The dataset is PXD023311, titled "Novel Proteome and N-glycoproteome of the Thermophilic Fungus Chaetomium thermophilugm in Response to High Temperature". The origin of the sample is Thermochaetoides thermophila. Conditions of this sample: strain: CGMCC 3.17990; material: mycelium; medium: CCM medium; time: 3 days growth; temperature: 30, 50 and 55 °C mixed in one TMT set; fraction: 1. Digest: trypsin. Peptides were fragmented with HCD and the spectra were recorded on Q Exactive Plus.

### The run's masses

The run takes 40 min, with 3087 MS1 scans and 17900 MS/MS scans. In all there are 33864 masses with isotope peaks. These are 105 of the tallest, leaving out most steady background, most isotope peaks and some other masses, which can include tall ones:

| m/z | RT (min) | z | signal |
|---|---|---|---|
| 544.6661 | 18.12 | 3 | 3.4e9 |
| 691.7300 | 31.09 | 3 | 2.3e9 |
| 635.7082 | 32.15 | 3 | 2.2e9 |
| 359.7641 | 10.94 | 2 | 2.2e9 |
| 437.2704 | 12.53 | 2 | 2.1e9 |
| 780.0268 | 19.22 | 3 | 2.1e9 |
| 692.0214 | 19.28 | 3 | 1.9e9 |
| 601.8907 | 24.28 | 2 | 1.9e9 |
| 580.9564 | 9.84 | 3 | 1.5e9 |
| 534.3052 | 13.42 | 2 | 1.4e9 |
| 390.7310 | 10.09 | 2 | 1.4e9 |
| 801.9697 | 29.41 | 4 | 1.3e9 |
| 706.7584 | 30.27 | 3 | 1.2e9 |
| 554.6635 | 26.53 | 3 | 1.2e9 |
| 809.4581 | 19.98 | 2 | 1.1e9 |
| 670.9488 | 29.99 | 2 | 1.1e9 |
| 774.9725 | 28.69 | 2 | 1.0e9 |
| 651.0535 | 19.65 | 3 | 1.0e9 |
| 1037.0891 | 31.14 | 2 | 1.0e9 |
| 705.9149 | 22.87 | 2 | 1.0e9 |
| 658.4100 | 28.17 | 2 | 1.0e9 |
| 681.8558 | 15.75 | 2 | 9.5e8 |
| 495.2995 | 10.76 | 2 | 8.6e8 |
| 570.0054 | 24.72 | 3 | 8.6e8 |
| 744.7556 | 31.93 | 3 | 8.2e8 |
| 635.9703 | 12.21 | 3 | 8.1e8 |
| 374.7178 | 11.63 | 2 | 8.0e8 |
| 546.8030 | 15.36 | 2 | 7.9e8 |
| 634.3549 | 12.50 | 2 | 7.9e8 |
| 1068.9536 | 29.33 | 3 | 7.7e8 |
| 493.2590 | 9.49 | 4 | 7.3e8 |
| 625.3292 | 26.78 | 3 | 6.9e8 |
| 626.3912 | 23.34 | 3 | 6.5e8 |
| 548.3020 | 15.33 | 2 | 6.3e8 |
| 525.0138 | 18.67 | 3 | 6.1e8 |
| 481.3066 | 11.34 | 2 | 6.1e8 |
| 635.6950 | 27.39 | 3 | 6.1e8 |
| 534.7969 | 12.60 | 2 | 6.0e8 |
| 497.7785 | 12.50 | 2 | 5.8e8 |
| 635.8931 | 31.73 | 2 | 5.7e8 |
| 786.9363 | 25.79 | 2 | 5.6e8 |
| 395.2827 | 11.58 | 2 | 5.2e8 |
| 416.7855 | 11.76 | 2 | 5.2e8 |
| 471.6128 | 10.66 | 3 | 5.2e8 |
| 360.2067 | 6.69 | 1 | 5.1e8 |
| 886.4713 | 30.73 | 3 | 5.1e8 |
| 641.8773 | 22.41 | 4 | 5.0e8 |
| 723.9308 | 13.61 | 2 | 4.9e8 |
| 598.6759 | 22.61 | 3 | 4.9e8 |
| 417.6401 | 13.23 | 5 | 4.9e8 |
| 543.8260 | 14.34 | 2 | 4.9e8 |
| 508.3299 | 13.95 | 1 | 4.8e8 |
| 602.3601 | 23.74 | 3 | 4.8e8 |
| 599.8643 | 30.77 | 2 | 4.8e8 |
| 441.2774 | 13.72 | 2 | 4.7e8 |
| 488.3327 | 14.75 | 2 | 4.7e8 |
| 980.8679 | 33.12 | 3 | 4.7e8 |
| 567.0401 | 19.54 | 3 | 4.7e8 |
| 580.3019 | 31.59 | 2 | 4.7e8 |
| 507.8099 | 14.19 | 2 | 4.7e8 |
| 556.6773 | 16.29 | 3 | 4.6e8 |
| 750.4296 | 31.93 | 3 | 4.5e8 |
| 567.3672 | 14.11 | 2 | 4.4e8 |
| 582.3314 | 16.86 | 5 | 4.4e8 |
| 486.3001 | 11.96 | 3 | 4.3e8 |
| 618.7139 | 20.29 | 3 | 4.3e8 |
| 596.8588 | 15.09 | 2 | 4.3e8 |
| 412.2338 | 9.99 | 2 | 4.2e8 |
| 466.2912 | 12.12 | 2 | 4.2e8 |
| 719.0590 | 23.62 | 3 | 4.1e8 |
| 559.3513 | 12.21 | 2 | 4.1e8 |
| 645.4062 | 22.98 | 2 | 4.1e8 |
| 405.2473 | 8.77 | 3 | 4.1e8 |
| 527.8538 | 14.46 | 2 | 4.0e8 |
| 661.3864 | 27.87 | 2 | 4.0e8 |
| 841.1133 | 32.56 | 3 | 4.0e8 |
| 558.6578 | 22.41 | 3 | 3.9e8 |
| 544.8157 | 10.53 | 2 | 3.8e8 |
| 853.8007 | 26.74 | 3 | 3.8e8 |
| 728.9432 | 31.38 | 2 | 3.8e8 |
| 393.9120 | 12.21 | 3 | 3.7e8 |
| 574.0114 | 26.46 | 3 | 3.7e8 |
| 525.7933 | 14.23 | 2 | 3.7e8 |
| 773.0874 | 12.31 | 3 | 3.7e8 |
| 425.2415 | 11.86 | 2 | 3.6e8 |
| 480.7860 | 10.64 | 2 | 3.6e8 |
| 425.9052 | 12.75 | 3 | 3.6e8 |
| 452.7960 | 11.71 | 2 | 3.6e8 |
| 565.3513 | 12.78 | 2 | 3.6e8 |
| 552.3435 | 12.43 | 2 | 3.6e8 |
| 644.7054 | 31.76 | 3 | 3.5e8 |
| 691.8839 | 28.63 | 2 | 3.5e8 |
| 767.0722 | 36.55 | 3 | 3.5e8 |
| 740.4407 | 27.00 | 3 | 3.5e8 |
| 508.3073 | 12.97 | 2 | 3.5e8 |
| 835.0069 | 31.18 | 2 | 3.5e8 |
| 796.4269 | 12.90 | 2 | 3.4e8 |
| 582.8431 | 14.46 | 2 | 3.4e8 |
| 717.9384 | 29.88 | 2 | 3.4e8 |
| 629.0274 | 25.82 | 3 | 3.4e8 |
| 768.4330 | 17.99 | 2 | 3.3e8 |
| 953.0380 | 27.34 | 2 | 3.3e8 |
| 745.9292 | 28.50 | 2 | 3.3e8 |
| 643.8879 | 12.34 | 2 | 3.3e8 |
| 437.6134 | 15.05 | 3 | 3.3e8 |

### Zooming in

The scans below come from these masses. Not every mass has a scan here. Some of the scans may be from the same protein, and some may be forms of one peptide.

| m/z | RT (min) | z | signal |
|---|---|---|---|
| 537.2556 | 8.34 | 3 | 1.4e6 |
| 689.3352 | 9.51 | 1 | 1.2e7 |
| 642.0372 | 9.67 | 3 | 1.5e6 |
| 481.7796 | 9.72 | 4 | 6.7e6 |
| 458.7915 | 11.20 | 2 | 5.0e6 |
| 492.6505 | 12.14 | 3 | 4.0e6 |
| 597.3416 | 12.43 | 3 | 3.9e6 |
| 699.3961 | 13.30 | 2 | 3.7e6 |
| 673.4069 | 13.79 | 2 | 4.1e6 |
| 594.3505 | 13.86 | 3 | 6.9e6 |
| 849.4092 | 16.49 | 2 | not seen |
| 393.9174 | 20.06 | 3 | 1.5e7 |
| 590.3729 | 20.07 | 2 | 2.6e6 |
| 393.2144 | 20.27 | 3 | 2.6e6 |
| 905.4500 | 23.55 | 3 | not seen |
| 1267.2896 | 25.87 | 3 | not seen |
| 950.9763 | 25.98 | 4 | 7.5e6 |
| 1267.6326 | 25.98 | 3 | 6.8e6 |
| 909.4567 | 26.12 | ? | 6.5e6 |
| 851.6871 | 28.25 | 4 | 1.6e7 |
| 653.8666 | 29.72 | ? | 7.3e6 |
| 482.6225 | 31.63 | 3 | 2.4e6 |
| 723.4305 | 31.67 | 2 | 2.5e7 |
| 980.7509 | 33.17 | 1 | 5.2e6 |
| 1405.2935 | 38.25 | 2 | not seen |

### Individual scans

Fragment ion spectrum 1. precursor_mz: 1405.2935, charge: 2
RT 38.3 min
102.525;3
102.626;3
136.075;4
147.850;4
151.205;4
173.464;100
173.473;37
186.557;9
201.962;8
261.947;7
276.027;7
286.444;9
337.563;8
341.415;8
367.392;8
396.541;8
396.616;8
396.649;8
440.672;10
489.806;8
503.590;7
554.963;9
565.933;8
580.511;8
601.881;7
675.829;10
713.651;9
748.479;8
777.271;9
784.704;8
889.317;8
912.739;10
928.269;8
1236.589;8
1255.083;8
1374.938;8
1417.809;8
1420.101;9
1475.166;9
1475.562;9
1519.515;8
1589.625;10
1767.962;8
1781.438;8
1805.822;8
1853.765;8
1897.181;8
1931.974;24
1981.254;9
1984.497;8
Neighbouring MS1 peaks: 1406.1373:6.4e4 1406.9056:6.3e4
Ions assigned: none made
Best match: not identified

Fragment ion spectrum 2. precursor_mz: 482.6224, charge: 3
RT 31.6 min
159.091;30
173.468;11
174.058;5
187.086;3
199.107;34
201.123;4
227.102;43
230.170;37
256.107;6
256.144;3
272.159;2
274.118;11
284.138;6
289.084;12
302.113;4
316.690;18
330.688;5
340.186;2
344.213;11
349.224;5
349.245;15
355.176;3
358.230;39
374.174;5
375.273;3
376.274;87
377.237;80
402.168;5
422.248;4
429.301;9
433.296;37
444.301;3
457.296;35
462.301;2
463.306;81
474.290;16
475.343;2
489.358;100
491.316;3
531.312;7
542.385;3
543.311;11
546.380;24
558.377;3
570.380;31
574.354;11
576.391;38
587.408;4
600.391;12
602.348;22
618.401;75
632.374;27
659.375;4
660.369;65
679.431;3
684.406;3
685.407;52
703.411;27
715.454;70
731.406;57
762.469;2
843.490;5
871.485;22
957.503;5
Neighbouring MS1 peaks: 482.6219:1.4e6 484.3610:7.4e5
Ions assigned:
- y1 +K(tmt), 376.274
- y2 +I, 489.358
- y3 +E, 618.401
- y4 +P, 715.454
- y4^2, 358.230
- b1 +(tmt)-F, 377.237
- b2 +P, 474.290
- b3 +W, 660.369
- b4 +A, 731.406
- b6 +PE, 957.503
- y3-H2O, 600.391
- y4-H2O^2, 349.224
- a1, 349.245
- a3, 632.374
- a4, 703.411
- int PE-CO, 199.107
- int PE, 227.102
- int PW-CO, 256.144
- int PW, 284.138
- int PEI, 340.186
- int PWA, 355.176
- imm. W, 159.091
- whole tag, 230.170
Best match: (tmt)-FPWAPEIK(tmt) (very strong, 99%)
Protein: Homoserine kinase (CTHT_0062710, G0SE72, Chaetomium thermophilum)

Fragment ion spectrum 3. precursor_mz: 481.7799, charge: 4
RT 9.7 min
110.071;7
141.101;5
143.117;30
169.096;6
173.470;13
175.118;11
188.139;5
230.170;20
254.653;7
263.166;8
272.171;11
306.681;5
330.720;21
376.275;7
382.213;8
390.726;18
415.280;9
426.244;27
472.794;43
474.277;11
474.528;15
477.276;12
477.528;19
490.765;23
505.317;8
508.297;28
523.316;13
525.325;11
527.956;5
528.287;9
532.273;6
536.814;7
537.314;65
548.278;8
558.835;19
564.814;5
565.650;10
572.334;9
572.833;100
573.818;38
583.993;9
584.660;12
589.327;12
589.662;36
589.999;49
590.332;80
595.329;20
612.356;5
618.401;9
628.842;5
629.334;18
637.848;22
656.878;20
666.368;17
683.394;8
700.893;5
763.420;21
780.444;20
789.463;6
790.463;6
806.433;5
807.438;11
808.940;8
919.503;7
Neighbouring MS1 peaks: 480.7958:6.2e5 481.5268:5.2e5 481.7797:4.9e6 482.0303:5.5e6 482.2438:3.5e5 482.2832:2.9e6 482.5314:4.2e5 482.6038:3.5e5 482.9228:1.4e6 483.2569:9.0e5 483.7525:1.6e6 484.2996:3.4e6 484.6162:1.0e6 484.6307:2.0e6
Ions assigned:
- y1 +R, 175.118
- y2 +P, 272.171
- y4 +PR, 525.325
- y4^2, 263.166
- y5 +S, 612.356
- y5^2, 306.681
- y6 +A, 683.394
- y7 +P, 780.444
- y7^2, 390.726
- y8^2 +A, 426.244
- y9^2 +E, 490.765
- y10^2 +D, 548.278
- y12^3 +K(tmt)E, 527.956
- b3^2 +(tmt)-LK(tmt)E, 415.280
- b4^2 +D, 472.794
- b5^2 +E, 537.314
- b6^2 +A, 572.833
- b8^2 +PA, 656.878
- y4-NH3, 508.297
- y4-NH3^2, 254.653
- y5-NH3, 595.329
- y6-NH3, 666.368
- y7-NH3, 763.420
- y7-NH3^2, 382.213
- parent-H2O^4, 477.276
- int AP-CO, 141.101
- int AP, 169.096
- whole tag, 230.170
- parent-H2O^4 13C, 477.528
- y12^3 13C, 528.287
Best match: (tmt)-LK(tmt)EDEAPASPRPR (very strong, 99%)
Protein: Uncharacterized protein (CTHT_0073620, G0SHW6, Chaetomium thermophilum)

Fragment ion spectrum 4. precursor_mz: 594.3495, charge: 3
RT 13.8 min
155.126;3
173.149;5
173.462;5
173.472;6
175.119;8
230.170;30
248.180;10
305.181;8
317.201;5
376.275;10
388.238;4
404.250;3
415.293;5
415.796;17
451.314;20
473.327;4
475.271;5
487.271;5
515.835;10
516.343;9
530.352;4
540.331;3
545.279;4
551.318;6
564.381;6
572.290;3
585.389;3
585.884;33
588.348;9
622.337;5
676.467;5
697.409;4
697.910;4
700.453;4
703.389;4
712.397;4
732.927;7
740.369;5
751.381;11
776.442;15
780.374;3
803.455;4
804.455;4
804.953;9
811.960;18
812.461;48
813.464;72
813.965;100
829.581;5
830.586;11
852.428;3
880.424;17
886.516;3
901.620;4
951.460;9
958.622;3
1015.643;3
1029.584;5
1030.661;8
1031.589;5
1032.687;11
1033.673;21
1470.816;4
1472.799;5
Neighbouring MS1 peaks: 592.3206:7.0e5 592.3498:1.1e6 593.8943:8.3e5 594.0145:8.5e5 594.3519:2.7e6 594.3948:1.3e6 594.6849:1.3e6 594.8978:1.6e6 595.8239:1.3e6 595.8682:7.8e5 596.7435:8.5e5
Ions assigned:
- y1 +K(tmt), 376.275
- y3 +PK(tmt), 830.586
- y3^2, 415.796
- y4 +A, 901.620
- y4^2, 451.314
- y5 +E, 1030.661
- y5^2, 515.835
- y8^2 +SFE, 697.409
- y9^2 +A, 732.927
- b1 +(tmt)-S, 317.201
- b2 +A, 388.238
- b3 +S, 475.271
- b4 +F, 622.337
- b5 +E, 751.381
- b6 +E, 880.424
- b7 +A, 951.460
- b9^2 +PK(tmt), 703.389
- a6, 852.428
- parent-H2O^3, 588.348
- whole tag, 230.170
- y8^2 13C, 697.910
Best match: (tmt)-SASFEEAPK(tmt)K(tmt) (very strong, 99%)
Protein: Uncharacterized protein (CTHT_0073620, G0SHW6, Chaetomium thermophilum)

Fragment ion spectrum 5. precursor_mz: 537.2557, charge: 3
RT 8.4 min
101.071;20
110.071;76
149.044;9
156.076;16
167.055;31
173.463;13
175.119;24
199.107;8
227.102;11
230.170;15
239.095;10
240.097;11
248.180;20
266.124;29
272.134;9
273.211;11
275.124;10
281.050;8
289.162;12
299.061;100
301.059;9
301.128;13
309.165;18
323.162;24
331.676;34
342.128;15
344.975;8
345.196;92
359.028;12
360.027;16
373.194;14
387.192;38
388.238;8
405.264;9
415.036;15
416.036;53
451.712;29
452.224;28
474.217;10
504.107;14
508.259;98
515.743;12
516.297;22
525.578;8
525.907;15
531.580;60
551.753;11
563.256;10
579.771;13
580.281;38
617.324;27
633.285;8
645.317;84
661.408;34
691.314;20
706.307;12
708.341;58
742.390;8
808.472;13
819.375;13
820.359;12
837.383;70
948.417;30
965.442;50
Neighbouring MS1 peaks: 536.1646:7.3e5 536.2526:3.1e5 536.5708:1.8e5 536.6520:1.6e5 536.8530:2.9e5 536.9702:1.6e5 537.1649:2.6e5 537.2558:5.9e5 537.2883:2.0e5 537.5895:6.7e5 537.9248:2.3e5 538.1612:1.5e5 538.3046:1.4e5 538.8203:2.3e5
Ions assigned:
- y1 +R, 175.119
- y2 +N, 289.162
- y3 +Y, 452.224
- y4 +Q, 580.281
- y5 +Q, 708.341
- y6 +E, 837.383
- y7 +Q, 965.442
- y8^2 +H, 551.753
- y9^2 +Y, 633.285
- b1 +(tmt)-N(deam), 345.196
- b2 +Y, 508.259
- b3 +H, 645.317
- b3^2, 323.162
- b4^2 +Q, 387.192
- b5^2 +E, 451.712
- b6^2 +Q, 515.743
- b7^2 +Q, 579.771
- y2-NH3, 272.134
- y4-NH3, 563.256
- y5-NH3, 691.314
- y6-H2O, 819.375
- y6-NH3, 820.359
- y7-NH3, 948.417
- y7-H2O^2, 474.217
- a3, 617.324
- parent-NH3^3, 531.580
- int HQ, 266.124
- int YH, 301.128
- imm. Q, 101.071
- imm. H, 110.071
- whole tag, 230.170
Best match: (tmt)-N(deam)YHQEQQYNR (very strong, 99%)
Protein: Uncharacterized protein (CTHT_0006400, G0RYE4, Chaetomium thermophilum)

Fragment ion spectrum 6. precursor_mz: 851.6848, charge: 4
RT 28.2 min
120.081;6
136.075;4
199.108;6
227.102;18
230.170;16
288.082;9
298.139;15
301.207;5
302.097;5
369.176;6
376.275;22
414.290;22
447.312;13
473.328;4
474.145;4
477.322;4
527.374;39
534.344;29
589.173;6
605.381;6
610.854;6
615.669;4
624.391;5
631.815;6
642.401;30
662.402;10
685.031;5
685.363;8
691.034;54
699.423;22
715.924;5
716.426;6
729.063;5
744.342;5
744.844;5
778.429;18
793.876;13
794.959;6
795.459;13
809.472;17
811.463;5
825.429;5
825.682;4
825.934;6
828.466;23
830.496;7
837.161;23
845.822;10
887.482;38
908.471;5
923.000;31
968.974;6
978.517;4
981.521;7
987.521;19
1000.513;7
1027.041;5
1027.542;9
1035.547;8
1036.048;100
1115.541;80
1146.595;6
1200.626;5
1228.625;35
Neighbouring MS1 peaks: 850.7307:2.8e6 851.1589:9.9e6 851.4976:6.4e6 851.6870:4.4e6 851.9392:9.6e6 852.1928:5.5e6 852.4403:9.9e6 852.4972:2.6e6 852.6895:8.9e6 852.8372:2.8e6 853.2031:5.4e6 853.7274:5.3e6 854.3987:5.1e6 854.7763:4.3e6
Ions assigned: none made
Best match: not identified

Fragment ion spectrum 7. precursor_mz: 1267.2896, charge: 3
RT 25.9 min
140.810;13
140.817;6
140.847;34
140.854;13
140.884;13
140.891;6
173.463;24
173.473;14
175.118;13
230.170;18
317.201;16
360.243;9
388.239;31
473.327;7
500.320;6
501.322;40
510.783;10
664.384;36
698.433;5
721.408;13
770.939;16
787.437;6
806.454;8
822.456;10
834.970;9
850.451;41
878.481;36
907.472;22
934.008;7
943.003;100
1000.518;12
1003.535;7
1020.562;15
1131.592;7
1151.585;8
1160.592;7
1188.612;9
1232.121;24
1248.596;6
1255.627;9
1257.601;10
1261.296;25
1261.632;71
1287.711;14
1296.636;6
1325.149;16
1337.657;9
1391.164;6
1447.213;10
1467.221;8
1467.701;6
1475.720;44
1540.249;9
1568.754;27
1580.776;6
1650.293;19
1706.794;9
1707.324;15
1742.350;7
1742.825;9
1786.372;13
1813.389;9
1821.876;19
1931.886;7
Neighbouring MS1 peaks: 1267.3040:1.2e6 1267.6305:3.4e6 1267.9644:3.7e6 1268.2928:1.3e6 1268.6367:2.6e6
Ions assigned:
- y1 +R, 175.118
- y11, 1020.562
- y11^2, 510.783
- y14 +PGL, 1287.711
- y16^2 +PR, 770.939
- y17^2 +A, 806.454
- y18^2 +G, 834.970
- y19^2 +S, 878.481
- y20^2 +E, 943.003
- y21^2 +D, 1000.518
- y23^2 +YV, 1131.592
- y25^2 +GG, 1188.612
- y26^2 +S, 1232.121
- y27^2 +E, 1296.636
- y28^2 +G, 1325.149
- y30^2 +PF, 1447.213
- y31^2 +G, 1475.720
- y32^2 +E, 1540.249
- y33^2 +G, 1568.754
- y34^2 +Y, 1650.293
- y36^2 +AL, 1742.350
- b1 +(tmt)-S, 317.201
- b2 +A, 388.239
- b3 +L, 501.322
- b4 +Y, 664.384
- b5 +G, 721.408
- b6 +E, 850.451
- b7 +G, 907.472
- b9 +PF, 1151.585
- b11 +GE, 1337.657
- b28^2, 1467.701
- b36^2, 1813.389
- y11-NH3, 1003.535
- y20-H2O^2, 934.008
- y31-NH3^2, 1467.221
- a2, 360.243
- a3, 473.327
- a6, 822.456
- parent-H2O^3, 1261.296
- parent-NH3^3, 1261.632
- whole tag, 230.170
Best match: (tmt)-SALYGEGPFGESGGYVDESGAPRPGLPGPQAGPAGLR (strong, 90%)
Protein: Uncharacterized protein (CTHT_0006400, G0RYE4, Chaetomium thermophilum)

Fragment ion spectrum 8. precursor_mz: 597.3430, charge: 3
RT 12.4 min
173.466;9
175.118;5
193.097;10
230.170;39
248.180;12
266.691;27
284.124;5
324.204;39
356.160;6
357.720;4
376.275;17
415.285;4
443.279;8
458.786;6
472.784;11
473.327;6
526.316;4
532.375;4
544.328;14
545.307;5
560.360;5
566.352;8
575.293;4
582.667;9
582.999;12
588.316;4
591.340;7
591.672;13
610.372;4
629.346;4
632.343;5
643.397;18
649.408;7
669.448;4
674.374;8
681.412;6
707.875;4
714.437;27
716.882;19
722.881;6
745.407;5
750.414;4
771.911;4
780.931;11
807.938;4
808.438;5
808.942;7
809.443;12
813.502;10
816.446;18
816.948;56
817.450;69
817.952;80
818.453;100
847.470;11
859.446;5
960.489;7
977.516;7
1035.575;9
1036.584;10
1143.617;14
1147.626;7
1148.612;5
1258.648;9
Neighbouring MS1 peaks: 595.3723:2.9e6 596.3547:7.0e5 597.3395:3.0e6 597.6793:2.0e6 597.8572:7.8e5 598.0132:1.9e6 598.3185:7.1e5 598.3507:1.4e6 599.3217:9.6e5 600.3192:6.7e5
Ions assigned:
- y1 +K(tmt), 376.275
- y2 +R, 532.375
- y2^2, 266.691
- y3^2 +D, 324.204
- y6 +TND, 977.516
- y8 +AV, 1147.626
- y10^2 +TV, 674.374
- b3 +(tmt)-GGV, 443.279
- b4 +T, 544.328
- b5 +V, 643.397
- b6 +A, 714.437
- b7 +V, 813.502
- b10 +TND, 1143.617
- b11 +D, 1258.648
- b12^2 +R, 707.875
- y4-NH3, 745.407
- y5-NH3, 859.446
- y6-NH3, 960.489
- b4-H2O, 526.316
- a3, 415.285
- parent-H2O^3, 591.340
- parent-NH3^3, 591.672
- whole tag, 230.170
Best match: (tmt)-GGVTVAVTNDDRK(tmt) (very strong, 99%)
Protein: cyclin-dependent kinase (CTHT_0071000, G0SFI9, Chaetomium thermophilum)

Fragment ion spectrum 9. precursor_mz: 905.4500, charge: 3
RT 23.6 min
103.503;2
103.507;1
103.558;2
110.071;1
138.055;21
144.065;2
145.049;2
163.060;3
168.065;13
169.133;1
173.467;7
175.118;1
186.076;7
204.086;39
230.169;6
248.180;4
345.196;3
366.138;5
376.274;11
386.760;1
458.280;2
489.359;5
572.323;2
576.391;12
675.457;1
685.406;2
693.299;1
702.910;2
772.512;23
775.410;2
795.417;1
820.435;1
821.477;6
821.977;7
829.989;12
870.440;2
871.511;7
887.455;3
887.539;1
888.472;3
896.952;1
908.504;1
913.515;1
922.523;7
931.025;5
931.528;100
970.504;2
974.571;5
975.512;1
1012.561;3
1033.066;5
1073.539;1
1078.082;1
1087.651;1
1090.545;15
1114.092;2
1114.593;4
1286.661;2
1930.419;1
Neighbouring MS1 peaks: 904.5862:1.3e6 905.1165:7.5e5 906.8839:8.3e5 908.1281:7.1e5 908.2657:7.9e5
Ions assigned:
- y1 +K(tmt), 376.274
- y2 +I, 489.359
- y3 +S, 576.391
- y4 +V, 675.457
- y5 +P, 772.512
- y5^2, 386.760
- y6 +D, 887.539
- y7 +S, 974.571
- y8 +I, 1087.651
- b1 +(tmt)-D, 345.196
- b2 +L, 458.280
- b3 +N, 572.323
- b4 +I, 685.406
- b6-NH3, 870.440
- HexNAc fragment oxonium, 138.055
- HexNAc fragment oxonium, 144.065
- HexNAc-2H2O oxonium, 168.065
- HexNAc-H2O oxonium, 186.076
- HexNAc oxonium, 204.086
- HexHexNAc oxonium, 366.138
- Y0^2, 829.989
- Y1^2, 931.528
- Y2^2, 1033.066
- Y3^2, 1114.092
- whole tag, 230.169
- Y3^2 13C, 1114.593
Best match: (tmt)-DLN(HexNAc2Hex4)ISDPVSIK(tmt) with an M+1 precursor (strong, 90%)
Protein: Mannan endo-1,6-alpha-mannosidase (CTHT_0038550, G0S8L9, Chaetomium thermophilum)

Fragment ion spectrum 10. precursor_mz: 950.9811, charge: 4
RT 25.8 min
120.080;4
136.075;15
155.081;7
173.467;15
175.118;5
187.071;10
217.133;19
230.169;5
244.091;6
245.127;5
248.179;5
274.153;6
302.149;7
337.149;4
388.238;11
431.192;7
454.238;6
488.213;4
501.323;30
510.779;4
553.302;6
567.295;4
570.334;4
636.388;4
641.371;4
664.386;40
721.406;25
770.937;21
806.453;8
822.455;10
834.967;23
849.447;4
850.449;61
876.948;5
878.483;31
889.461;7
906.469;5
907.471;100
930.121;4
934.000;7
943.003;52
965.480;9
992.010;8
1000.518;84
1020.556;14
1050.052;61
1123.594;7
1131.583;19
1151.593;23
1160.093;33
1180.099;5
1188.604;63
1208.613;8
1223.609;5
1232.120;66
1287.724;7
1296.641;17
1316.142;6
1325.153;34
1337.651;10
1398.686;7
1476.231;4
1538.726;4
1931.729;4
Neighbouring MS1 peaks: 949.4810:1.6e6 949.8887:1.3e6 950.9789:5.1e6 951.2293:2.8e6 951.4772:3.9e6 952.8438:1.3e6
Ions assigned:
- y1 +R, 175.118
- y6, 570.334
- y7 +A, 641.371
- y11, 1020.556
- y11^2, 510.779
- y14 +PGL, 1287.724
- y16^2 +PR, 770.937
- y17^2 +A, 806.453
- y18^2 +G, 834.967
- y19^2 +S, 878.483
- y20^2 +E, 943.003
- y21^2 +D, 1000.518
- y22^2 +V, 1050.052
- y23^2 +Y, 1131.583
- y24^2 +G, 1160.093
- y25^2 +G, 1188.604
- y26^2 +S, 1232.120
- y27^2 +E, 1296.641
- y28^2 +G, 1325.153
- y29^2 +F, 1398.686
- b2 +(tmt)-SA, 388.238
- b3 +L, 501.323
- b4 +Y, 664.386
- b5 +G, 721.406
- b6 +E, 850.449
- b7 +G, 907.471
- b9 +PF, 1151.593
- b10 +G, 1208.613
- b11 +E, 1337.651
- b14 +SGG, 1538.726
- y10-NH3, 906.469
- y20-H2O^2, 934.000
- y21-NH3^2, 992.010
- y25-NH3^2, 1180.099
- y26-NH3^2, 1223.609
- y28-H2O^2, 1316.142
- b7-H2O, 889.461
- a4, 636.388
- a6, 822.455
- a9, 1123.594
- int GP, 155.081
- int GE, 187.071
- int PF-CO, 217.133
- int GEG, 244.091
- int PF, 245.127
- int GPF, 302.149
- int EGPF, 431.192
- imm. F, 120.080
- imm. Y, 136.075
- whole tag, 230.169
Best match: (tmt)-SALYGEGPFGESGGYVDESGAPRPGLPGPQAGPAGLR with an M+1 precursor (very strong, 99%)
Protein: Uncharacterized protein (CTHT_0006400, G0RYE4, Chaetomium thermophilum)

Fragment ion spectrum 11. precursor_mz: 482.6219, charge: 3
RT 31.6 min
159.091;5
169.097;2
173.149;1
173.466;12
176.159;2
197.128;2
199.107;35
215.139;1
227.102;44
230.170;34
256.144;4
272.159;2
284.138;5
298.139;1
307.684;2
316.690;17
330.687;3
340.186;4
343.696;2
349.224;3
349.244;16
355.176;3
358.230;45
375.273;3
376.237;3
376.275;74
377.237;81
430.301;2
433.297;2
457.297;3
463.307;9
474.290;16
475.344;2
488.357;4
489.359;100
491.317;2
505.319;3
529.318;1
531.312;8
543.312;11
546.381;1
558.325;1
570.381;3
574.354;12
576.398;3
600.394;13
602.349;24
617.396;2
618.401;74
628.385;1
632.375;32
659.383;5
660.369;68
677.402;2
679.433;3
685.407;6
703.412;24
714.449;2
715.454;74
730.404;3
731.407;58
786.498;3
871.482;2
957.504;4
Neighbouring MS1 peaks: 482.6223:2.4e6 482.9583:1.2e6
Same precursor as scan 2 and at about the same time. The peaks in common include that scan's b3, b4, b6, y1, y2, y3, y4 and y4^2.
Ions assigned:
- y1 +K(tmt), 376.275
- y2 +I, 489.359
- y3 +E, 618.401
- y4 +P, 715.454
- y4^2, 358.230
- y5 +A, 786.498
- b1 +(tmt)-F, 377.237
- b2 +P, 474.290
- b3 +W, 660.369
- b4 +A, 731.407
- b6 +PE, 957.504
- y3-H2O, 600.394
- y4-H2O^2, 349.224
- a1, 349.244
- a3, 632.375
- a4, 703.412
- int AP, 169.097
- int PE-CO, 199.107
- int PE, 227.102
- int PW-CO, 256.144
- int PW, 284.138
- int APE, 298.139
- int PEI, 340.186
- int PWA, 355.176
- imm. W, 159.091
- whole tag, 230.170
Best match: (tmt)-FPWAPEIK(tmt) (very strong, 99%)
Protein: Homoserine kinase (CTHT_0062710, G0SE72, Chaetomium thermophilum)

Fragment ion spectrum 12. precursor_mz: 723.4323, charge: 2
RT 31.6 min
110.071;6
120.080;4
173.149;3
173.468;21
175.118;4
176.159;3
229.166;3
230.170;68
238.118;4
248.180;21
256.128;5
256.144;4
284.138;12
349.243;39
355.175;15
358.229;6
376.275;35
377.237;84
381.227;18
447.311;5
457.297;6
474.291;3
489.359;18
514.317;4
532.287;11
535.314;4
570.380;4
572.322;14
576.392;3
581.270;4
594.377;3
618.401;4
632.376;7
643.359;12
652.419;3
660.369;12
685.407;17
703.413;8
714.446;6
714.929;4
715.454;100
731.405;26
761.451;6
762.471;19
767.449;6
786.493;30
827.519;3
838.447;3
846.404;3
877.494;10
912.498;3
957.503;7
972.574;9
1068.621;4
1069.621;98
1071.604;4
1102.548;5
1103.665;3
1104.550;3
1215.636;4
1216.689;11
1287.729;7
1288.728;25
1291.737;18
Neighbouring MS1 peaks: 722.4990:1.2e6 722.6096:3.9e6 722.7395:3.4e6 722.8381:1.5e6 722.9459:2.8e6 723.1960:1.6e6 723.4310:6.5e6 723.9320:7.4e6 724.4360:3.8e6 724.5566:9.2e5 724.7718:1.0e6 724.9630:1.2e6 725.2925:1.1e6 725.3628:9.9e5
Same neutral mass as scan 2, at another charge and at about the same time. The peaks in common include that scan's b3, b4, b6, y1, y2, y3, y4 and y4^2.
Ions assigned:
- y1 +K(tmt), 376.275
- y2 +I, 489.359
- y3 +E, 618.401
- y4 +P, 715.454
- y4^2, 358.229
- y5 +A, 786.493
- y6 +W, 972.574
- y7 +P, 1069.621
- y7^2, 535.314
- b1 +(tmt)-F, 377.237
- b2 +P, 474.291
- b3 +W, 660.369
- b4 +A, 731.405
- b6 +PE, 957.503
- a1, 349.243
- a3, 632.376
- a4, 703.413
- int PW-CO, 256.144
- int PW, 284.138
- int PWA, 355.175
- int PWAPE, 581.270
- imm. F, 120.080
- whole tag, 230.170
Best match: (tmt)-FPWAPEIK(tmt) (very strong, 99%)
Protein: Homoserine kinase (CTHT_0062710, G0SE72, Chaetomium thermophilum)

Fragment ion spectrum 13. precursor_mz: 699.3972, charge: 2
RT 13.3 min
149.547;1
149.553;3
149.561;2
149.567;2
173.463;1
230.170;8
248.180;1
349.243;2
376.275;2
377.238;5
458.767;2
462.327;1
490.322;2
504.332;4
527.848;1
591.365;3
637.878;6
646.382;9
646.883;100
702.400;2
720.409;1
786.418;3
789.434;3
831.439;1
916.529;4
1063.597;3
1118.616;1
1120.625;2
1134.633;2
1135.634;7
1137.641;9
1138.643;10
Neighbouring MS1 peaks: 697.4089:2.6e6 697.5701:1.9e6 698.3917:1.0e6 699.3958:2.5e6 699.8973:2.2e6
Ions assigned: none made
Best match: none found

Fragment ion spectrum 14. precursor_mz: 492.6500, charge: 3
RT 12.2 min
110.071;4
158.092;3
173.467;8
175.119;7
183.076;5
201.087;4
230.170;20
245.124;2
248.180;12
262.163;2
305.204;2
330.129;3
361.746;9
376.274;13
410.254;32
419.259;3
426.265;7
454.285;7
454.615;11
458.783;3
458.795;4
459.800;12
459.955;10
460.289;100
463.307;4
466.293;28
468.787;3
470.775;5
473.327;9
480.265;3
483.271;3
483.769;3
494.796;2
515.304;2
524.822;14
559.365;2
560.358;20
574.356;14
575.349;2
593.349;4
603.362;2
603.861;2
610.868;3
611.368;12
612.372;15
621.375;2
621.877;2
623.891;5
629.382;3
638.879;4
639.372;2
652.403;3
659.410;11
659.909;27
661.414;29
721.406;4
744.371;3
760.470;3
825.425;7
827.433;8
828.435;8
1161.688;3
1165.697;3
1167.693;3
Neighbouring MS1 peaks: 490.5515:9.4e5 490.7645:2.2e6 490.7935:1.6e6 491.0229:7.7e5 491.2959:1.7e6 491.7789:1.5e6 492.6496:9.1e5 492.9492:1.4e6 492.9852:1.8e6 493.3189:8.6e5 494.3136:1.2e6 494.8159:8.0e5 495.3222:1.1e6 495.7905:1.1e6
Ions assigned:
- y1 +K(tmt), 376.274
- y5, 760.470
- y6^2 +K(tmt), 559.365
- b4^2, 458.783
- whole tag, 230.170
Best match: (tmt)-EK(tmt)AEALK(tmt) (moderate, 70%)
Protein: U1 small nuclear ribonucleoprotein 70 kDa-like protein (CTHT_0025670, G0S615, Chaetomium thermophilum), if the peptide is right

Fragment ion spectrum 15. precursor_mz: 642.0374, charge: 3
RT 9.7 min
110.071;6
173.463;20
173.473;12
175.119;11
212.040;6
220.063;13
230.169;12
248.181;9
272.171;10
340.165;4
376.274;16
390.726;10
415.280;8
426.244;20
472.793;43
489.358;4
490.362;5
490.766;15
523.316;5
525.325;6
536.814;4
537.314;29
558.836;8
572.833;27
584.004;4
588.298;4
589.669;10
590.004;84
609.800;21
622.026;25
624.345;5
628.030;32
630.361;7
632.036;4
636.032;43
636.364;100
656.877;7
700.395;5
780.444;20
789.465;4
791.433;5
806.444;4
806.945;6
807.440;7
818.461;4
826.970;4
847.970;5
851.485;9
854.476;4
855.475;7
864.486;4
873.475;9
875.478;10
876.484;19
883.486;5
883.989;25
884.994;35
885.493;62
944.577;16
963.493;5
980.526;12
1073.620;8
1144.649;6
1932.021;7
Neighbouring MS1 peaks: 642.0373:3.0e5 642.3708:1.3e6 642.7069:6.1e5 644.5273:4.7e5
Same neutral mass as scan 3, in a different charge state and at about the same time. Recurring here: scan 3's b8^2, y1, y2, y4, y7, y7^2, y8^2 and y9^2.
Ions assigned:
- y1 +R, 175.119
- y2 +P, 272.171
- y4 +PR, 525.325
- y7 +PAS, 780.444
- y7^2, 390.726
- y8 +A, 851.485
- y8^2, 426.244
- y9 +E, 980.526
- y9^2, 490.766
- y12^2 +K(tmt)ED, 791.433
- b3^2 +(tmt)-LK(tmt)E, 415.280
- b4 +D, 944.577
- b4^2, 472.793
- b5 +E, 1073.620
- b5^2, 537.314
- b6 +A, 1144.649
- b6^2, 572.833
- b8^2 +PA, 656.877
- b9^2 +S, 700.395
- b11^2 +PR, 826.970
- y9-NH3, 963.493
- b11-NH3^2, 818.461
- parent-H2O^3, 636.032
- parent-NH3^3, 636.364
- whole tag, 230.169
Best match: (tmt)-LK(tmt)EDEAPASPRPR (very strong, 99%)
Protein: Uncharacterized protein (CTHT_0073620, G0SHW6, Chaetomium thermophilum)

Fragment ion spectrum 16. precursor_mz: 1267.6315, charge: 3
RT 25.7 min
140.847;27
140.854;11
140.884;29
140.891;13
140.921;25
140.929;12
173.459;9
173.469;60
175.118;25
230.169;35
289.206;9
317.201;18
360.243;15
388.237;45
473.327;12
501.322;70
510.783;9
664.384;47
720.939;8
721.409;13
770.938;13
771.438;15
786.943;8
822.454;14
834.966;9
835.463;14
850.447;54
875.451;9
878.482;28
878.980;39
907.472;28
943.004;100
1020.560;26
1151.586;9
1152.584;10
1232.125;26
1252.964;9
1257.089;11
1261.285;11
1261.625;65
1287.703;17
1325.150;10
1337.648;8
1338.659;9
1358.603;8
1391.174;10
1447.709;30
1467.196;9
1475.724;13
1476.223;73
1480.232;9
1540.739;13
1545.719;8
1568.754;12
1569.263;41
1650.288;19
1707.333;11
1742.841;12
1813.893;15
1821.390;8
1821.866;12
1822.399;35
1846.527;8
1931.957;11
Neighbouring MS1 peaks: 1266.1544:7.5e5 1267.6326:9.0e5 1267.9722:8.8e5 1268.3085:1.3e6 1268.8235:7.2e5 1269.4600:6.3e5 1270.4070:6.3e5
Ions assigned:
- y1 +R, 175.118
- y11, 1020.560
- y11^2, 510.783
- y14 +PGL, 1287.703
- y16^2 +PR, 770.938
- y18^2 +GA, 834.966
- y19^2 +S, 878.482
- y20^2 +E, 943.004
- y26^2, 1232.125
- y28^2 +GE, 1325.150
- y31^2 +GPF, 1475.724
- y33^2 +GE, 1568.754
- y34^2 +Y, 1650.288
- b1 +(tmt)-S, 317.201
- b2 +A, 388.237
- b3 +L, 501.322
- b4 +Y, 664.384
- b5 +G, 721.409
- b6 +E, 850.447
- b7 +G, 907.472
- b9 +PF, 1151.586
- b11 +GE, 1337.648
- b23^2, 1257.089
- y31-NH3^2, 1467.196
- a1, 289.206
- a2, 360.243
- a3, 473.327
- a6, 822.454
- parent-H2O^3, 1261.285
- parent-NH3^3, 1261.625
- whole tag, 230.169
- y16^2 13C, 771.438
- y18^2 13C, 835.463
- y19^2 13C, 878.980
- b9 13C, 1152.584
- b11 13C, 1338.659
- y31^2 13C, 1476.223
- y33^2 13C, 1569.263
Best match: (tmt)-SALYGEGPFGESGGYVDESGAPRPGLPGPQAGPAGLR with an M+1 precursor (strong, 90%)
Protein: Uncharacterized protein (CTHT_0006400, G0RYE4, Chaetomium thermophilum)

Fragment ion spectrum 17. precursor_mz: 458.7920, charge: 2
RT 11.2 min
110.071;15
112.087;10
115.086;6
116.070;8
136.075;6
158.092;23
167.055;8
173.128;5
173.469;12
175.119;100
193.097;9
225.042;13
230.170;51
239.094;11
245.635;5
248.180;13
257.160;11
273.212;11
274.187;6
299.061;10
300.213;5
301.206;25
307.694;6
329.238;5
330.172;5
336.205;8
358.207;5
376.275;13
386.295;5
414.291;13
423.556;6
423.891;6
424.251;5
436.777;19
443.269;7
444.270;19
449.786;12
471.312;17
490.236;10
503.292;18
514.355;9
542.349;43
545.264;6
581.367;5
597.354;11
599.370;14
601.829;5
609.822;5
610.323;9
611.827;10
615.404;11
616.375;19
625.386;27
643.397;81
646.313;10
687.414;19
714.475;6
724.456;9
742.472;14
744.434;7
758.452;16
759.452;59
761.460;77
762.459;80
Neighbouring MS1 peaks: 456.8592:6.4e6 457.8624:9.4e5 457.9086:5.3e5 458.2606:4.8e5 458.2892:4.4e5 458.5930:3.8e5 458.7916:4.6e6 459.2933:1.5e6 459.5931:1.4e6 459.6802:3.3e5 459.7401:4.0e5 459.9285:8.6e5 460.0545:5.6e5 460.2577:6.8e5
Ions assigned:
- y1 +R, 175.119
- y2 +V, 274.187
- y5 +GAT, 503.292
- y6 +I, 616.375
- b1 +(tmt)-A, 301.206
- b2 +I, 414.291
- b3 +G, 471.312
- b4 +A, 542.349
- b5 +T, 643.397
- b6 +V, 742.472
- y1-NH3, 158.092
- y2-NH3, 257.160
- y3-NH3, 358.207
- b5-H2O, 625.386
- b6-H2O, 724.456
- a1, 273.212
- a2, 386.295
- a4, 514.355
- a5, 615.404
- parent-H2O^2, 449.786
- imm. R-NH3, 112.087
- whole tag, 230.170
Best match: (tmt)-AIGATVR (very strong, 99%)
Protein: Methyltransferase-like protein (CTHT_0042840, G0SAM8, Chaetomium thermophilum)

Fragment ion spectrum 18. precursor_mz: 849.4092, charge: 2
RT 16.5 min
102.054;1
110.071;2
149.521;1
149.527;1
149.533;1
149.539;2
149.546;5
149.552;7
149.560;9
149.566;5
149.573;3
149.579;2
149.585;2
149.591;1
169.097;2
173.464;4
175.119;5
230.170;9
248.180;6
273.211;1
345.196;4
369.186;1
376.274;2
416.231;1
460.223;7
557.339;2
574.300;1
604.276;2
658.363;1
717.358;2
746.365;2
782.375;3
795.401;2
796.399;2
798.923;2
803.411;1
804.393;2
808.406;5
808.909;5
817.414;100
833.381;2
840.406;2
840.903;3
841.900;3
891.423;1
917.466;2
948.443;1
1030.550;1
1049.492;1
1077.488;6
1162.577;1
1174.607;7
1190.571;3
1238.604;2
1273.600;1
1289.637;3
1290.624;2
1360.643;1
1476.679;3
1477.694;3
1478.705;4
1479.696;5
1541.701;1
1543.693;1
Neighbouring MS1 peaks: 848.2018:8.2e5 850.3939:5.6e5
Ions assigned:
- y1 +R, 175.119
- y12, 1238.604
- b1 +(tmt)-D, 345.196
- b2 +D, 460.223
- b4 +GS, 604.276
- b5 +L, 717.358
- b6 +S, 804.393
- b7 +S, 891.423
- b8 +G, 948.443
- b9 +E, 1077.488
- b10 +L, 1190.571
- y5-CH4SO, 557.339
- y9-CH4SO, 917.466
- y10-CH4SO, 1030.550
- y12-CH4SO, 1174.607
- y13-CH4SO, 1289.637
- b11-CH4SO, 1273.600
- b12-CH4SO, 1360.643
- a9, 1049.492
- a10, 1162.577
- parent-CH4SO^2, 817.414
- parent-H2O^2, 840.406
- parent-NH3^2, 840.903
- imm. E, 102.054
- whole tag, 230.170
Best match: (tmt)-DDGSLSSGELM(ox)SVR (strong, 90%)
Protein: Methyltransferase-like protein (CTHT_0042840, G0SAM8, Chaetomium thermophilum)

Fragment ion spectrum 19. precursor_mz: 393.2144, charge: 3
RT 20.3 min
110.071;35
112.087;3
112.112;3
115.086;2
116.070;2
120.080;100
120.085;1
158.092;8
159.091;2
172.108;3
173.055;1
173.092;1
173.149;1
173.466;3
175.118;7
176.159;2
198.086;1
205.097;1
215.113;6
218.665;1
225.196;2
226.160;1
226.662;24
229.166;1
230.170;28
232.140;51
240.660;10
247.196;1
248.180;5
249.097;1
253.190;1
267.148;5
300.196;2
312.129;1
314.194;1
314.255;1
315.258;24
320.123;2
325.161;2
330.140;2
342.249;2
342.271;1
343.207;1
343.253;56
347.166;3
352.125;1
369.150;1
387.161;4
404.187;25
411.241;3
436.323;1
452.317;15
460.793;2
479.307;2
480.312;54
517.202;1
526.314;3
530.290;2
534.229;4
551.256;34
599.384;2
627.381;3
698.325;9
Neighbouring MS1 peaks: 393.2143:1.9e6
Ions assigned: none made
Best match: unidentified

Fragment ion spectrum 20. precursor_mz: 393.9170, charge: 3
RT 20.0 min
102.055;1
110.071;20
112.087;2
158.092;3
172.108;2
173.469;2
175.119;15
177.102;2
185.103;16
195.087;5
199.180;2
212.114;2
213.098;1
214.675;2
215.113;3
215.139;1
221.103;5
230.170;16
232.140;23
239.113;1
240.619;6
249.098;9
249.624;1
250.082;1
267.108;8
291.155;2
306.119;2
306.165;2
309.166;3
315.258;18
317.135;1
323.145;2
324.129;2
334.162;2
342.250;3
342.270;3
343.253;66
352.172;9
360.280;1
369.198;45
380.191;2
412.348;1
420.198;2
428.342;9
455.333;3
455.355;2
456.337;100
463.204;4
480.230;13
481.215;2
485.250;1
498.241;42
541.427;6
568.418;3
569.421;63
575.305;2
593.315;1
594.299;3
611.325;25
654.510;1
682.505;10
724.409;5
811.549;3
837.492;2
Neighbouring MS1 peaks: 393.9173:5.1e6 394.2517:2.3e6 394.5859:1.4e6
Ions assigned:
- y1 +R, 175.119
- y2 +G, 232.140
- y3 +H, 369.198
- y3^2, 185.103
- y4 +E, 498.241
- y4^2, 249.624
- y5 +L, 611.325
- y5^2, 306.165
- y6 +L, 724.409
- y7 +I, 837.492
- b1 +(tmt)-I, 343.253
- b2 +I, 456.337
- b3 +L, 569.421
- b4 +L, 682.505
- b5 +E, 811.549
- y1-NH3, 158.092
- y2-NH3, 215.113
- y3-NH3, 352.172
- y4-H2O, 480.230
- y4-NH3, 481.215
- y4-H2O^2, 240.619
- y5-H2O, 593.315
- y5-NH3, 594.299
- a1, 315.258
- a2, 428.342
- a3, 541.427
- a4, 654.510
- int HG, 195.087
- int EH-CO, 239.113
- int EH-H2O, 249.098
- int EH, 267.108
- int EHG-H2O, 306.119
- int EHG, 324.129
- int LEH, 380.191
- imm. E, 102.055
- imm. H, 110.071
- imm. R-NH3, 112.087
- whole tag, 230.170
Best match: (tmt)-IILLEHGR (very strong, 99%)
Protein: Methyltransferase-like protein (CTHT_0042840, G0SAM8, Chaetomium thermophilum)

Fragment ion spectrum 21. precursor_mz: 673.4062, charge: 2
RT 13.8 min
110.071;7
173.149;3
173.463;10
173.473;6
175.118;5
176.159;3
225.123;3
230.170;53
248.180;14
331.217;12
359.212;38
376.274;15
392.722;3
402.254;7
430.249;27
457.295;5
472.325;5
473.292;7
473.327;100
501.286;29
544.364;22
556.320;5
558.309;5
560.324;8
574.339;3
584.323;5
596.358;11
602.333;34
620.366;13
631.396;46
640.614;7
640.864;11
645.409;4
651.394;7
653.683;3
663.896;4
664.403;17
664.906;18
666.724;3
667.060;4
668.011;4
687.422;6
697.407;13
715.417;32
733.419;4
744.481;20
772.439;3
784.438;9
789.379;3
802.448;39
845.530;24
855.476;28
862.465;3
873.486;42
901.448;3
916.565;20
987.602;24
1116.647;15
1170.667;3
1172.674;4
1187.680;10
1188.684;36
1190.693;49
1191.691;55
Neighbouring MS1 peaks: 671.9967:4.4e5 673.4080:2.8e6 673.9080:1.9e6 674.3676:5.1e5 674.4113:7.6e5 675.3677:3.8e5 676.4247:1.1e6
Ions assigned:
- y1 +K(tmt), 376.274
- y2 +P, 473.327
- y3 +A, 544.364
- y4 +S, 631.396
- y5 +I, 744.481
- y6 +T, 845.530
- y7 +A, 916.565
- y8 +A, 987.602
- b1 +(tmt)-E, 359.212
- b2 +A, 430.249
- b3 +A, 501.286
- b4 +T, 602.333
- b5 +I, 715.417
- b6 +S, 802.448
- b7 +A, 873.486
- b4-H2O, 584.323
- b5-H2O, 697.407
- b6-H2O, 784.438
- b7-H2O, 855.476
- a1, 331.217
- a2, 402.254
- a3, 473.292
- a4, 574.339
- a5, 687.422
- parent-H2O^2, 664.403
- whole tag, 230.170
- parent-H2O^2 13C, 664.906
Best match: (tmt)-EAATISAPK(tmt) (very strong, 99%)
Protein: Putative RNA-binding protein (CTHT_0013570, G0S1H0, Chaetomium thermophilum)

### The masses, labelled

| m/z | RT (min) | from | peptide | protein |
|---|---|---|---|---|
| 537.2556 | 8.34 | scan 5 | (tmt)-N(deam)YHQEQQYNR | Uncharacterized protein (G0RYE4) |
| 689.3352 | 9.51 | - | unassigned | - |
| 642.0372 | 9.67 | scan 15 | (tmt)-LK(tmt)EDEAPASPRPR | Uncharacterized protein (G0SHW6) |
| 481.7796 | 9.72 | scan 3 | (tmt)-LK(tmt)EDEAPASPRPR | Uncharacterized protein (G0SHW6) |
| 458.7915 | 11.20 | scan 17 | (tmt)-AIGATVR | Methyltransferase-like protein (G0SAM8) |
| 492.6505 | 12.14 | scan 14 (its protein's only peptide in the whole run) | (tmt)-EK(tmt)AEALK(tmt) (uncertain) | U1 small nuclear ribonucleoprotein 70 kDa-like protein (G0S615), if the peptide is right (rests on one peptide) |
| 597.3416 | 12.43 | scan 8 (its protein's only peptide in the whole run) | (tmt)-GGVTVAVTNDDRK(tmt) | cyclin-dependent kinase (G0SFI9) (rests on one peptide) |
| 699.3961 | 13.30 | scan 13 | unassigned | - |
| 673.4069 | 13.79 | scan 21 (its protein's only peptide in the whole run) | (tmt)-EAATISAPK(tmt) | Putative RNA-binding protein (G0S1H0) (rests on one peptide) |
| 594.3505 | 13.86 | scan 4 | (tmt)-SASFEEAPK(tmt)K(tmt) | Uncharacterized protein (G0SHW6) |
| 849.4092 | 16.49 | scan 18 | (tmt)-DDGSLSSGELM(ox)SVR | Methyltransferase-like protein (G0SAM8) |
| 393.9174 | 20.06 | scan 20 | (tmt)-IILLEHGR | Methyltransferase-like protein (G0SAM8) |
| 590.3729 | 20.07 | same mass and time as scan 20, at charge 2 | (tmt)-IILLEHGR | Methyltransferase-like protein (G0SAM8) |
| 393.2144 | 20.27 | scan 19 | unassigned | - |
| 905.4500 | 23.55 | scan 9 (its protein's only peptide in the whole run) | (tmt)-DLN(HexNAc2Hex4)ISDPVSIK(tmt) with an M+1 precursor | Mannan endo-1,6-alpha-mannosidase (G0S8L9) (rests on one peptide) |
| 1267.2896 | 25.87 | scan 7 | (tmt)-SALYGEGPFGESGGYVDESGAPRPGLPGPQAGPAGLR | Uncharacterized protein (G0RYE4) |
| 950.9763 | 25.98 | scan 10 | (tmt)-SALYGEGPFGESGGYVDESGAPRPGLPGPQAGPAGLR with an M+1 precursor | Uncharacterized protein (G0RYE4) |
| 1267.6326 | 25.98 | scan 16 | (tmt)-SALYGEGPFGESGGYVDESGAPRPGLPGPQAGPAGLR with an M+1 precursor | Uncharacterized protein (G0RYE4) |
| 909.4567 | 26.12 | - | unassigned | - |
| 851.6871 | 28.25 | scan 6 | unassigned | - |
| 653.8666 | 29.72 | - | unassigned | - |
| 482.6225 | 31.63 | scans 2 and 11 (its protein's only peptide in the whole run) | (tmt)-FPWAPEIK(tmt) | Homoserine kinase (G0SE72) (rests on one peptide) |
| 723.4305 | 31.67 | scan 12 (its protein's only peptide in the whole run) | (tmt)-FPWAPEIK(tmt) | Homoserine kinase (G0SE72) (rests on one peptide) |
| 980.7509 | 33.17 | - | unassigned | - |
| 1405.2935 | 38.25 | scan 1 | unassigned | - |

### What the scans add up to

- Scans 3, 4 and 15: 2 peptides of Uncharacterized protein (CTHT_0073620, G0SHW6, Chaetomium thermophilum). These scans cover residues 450-462 and 556-565 of its 596 residues.
- Scans 5, 7, 10 and 16: 2 peptides of Uncharacterized protein (CTHT_0006400, G0RYE4, Chaetomium thermophilum). These scans cover residues 153-162 and 198-234 of its 424 residues.
- Scans 17, 18 and 20: 3 peptides of Methyltransferase-like protein (CTHT_0042840, G0SAM8, Chaetomium thermophilum). These scans cover residues 206-212, 265-278 and 413-420 of its 495 residues.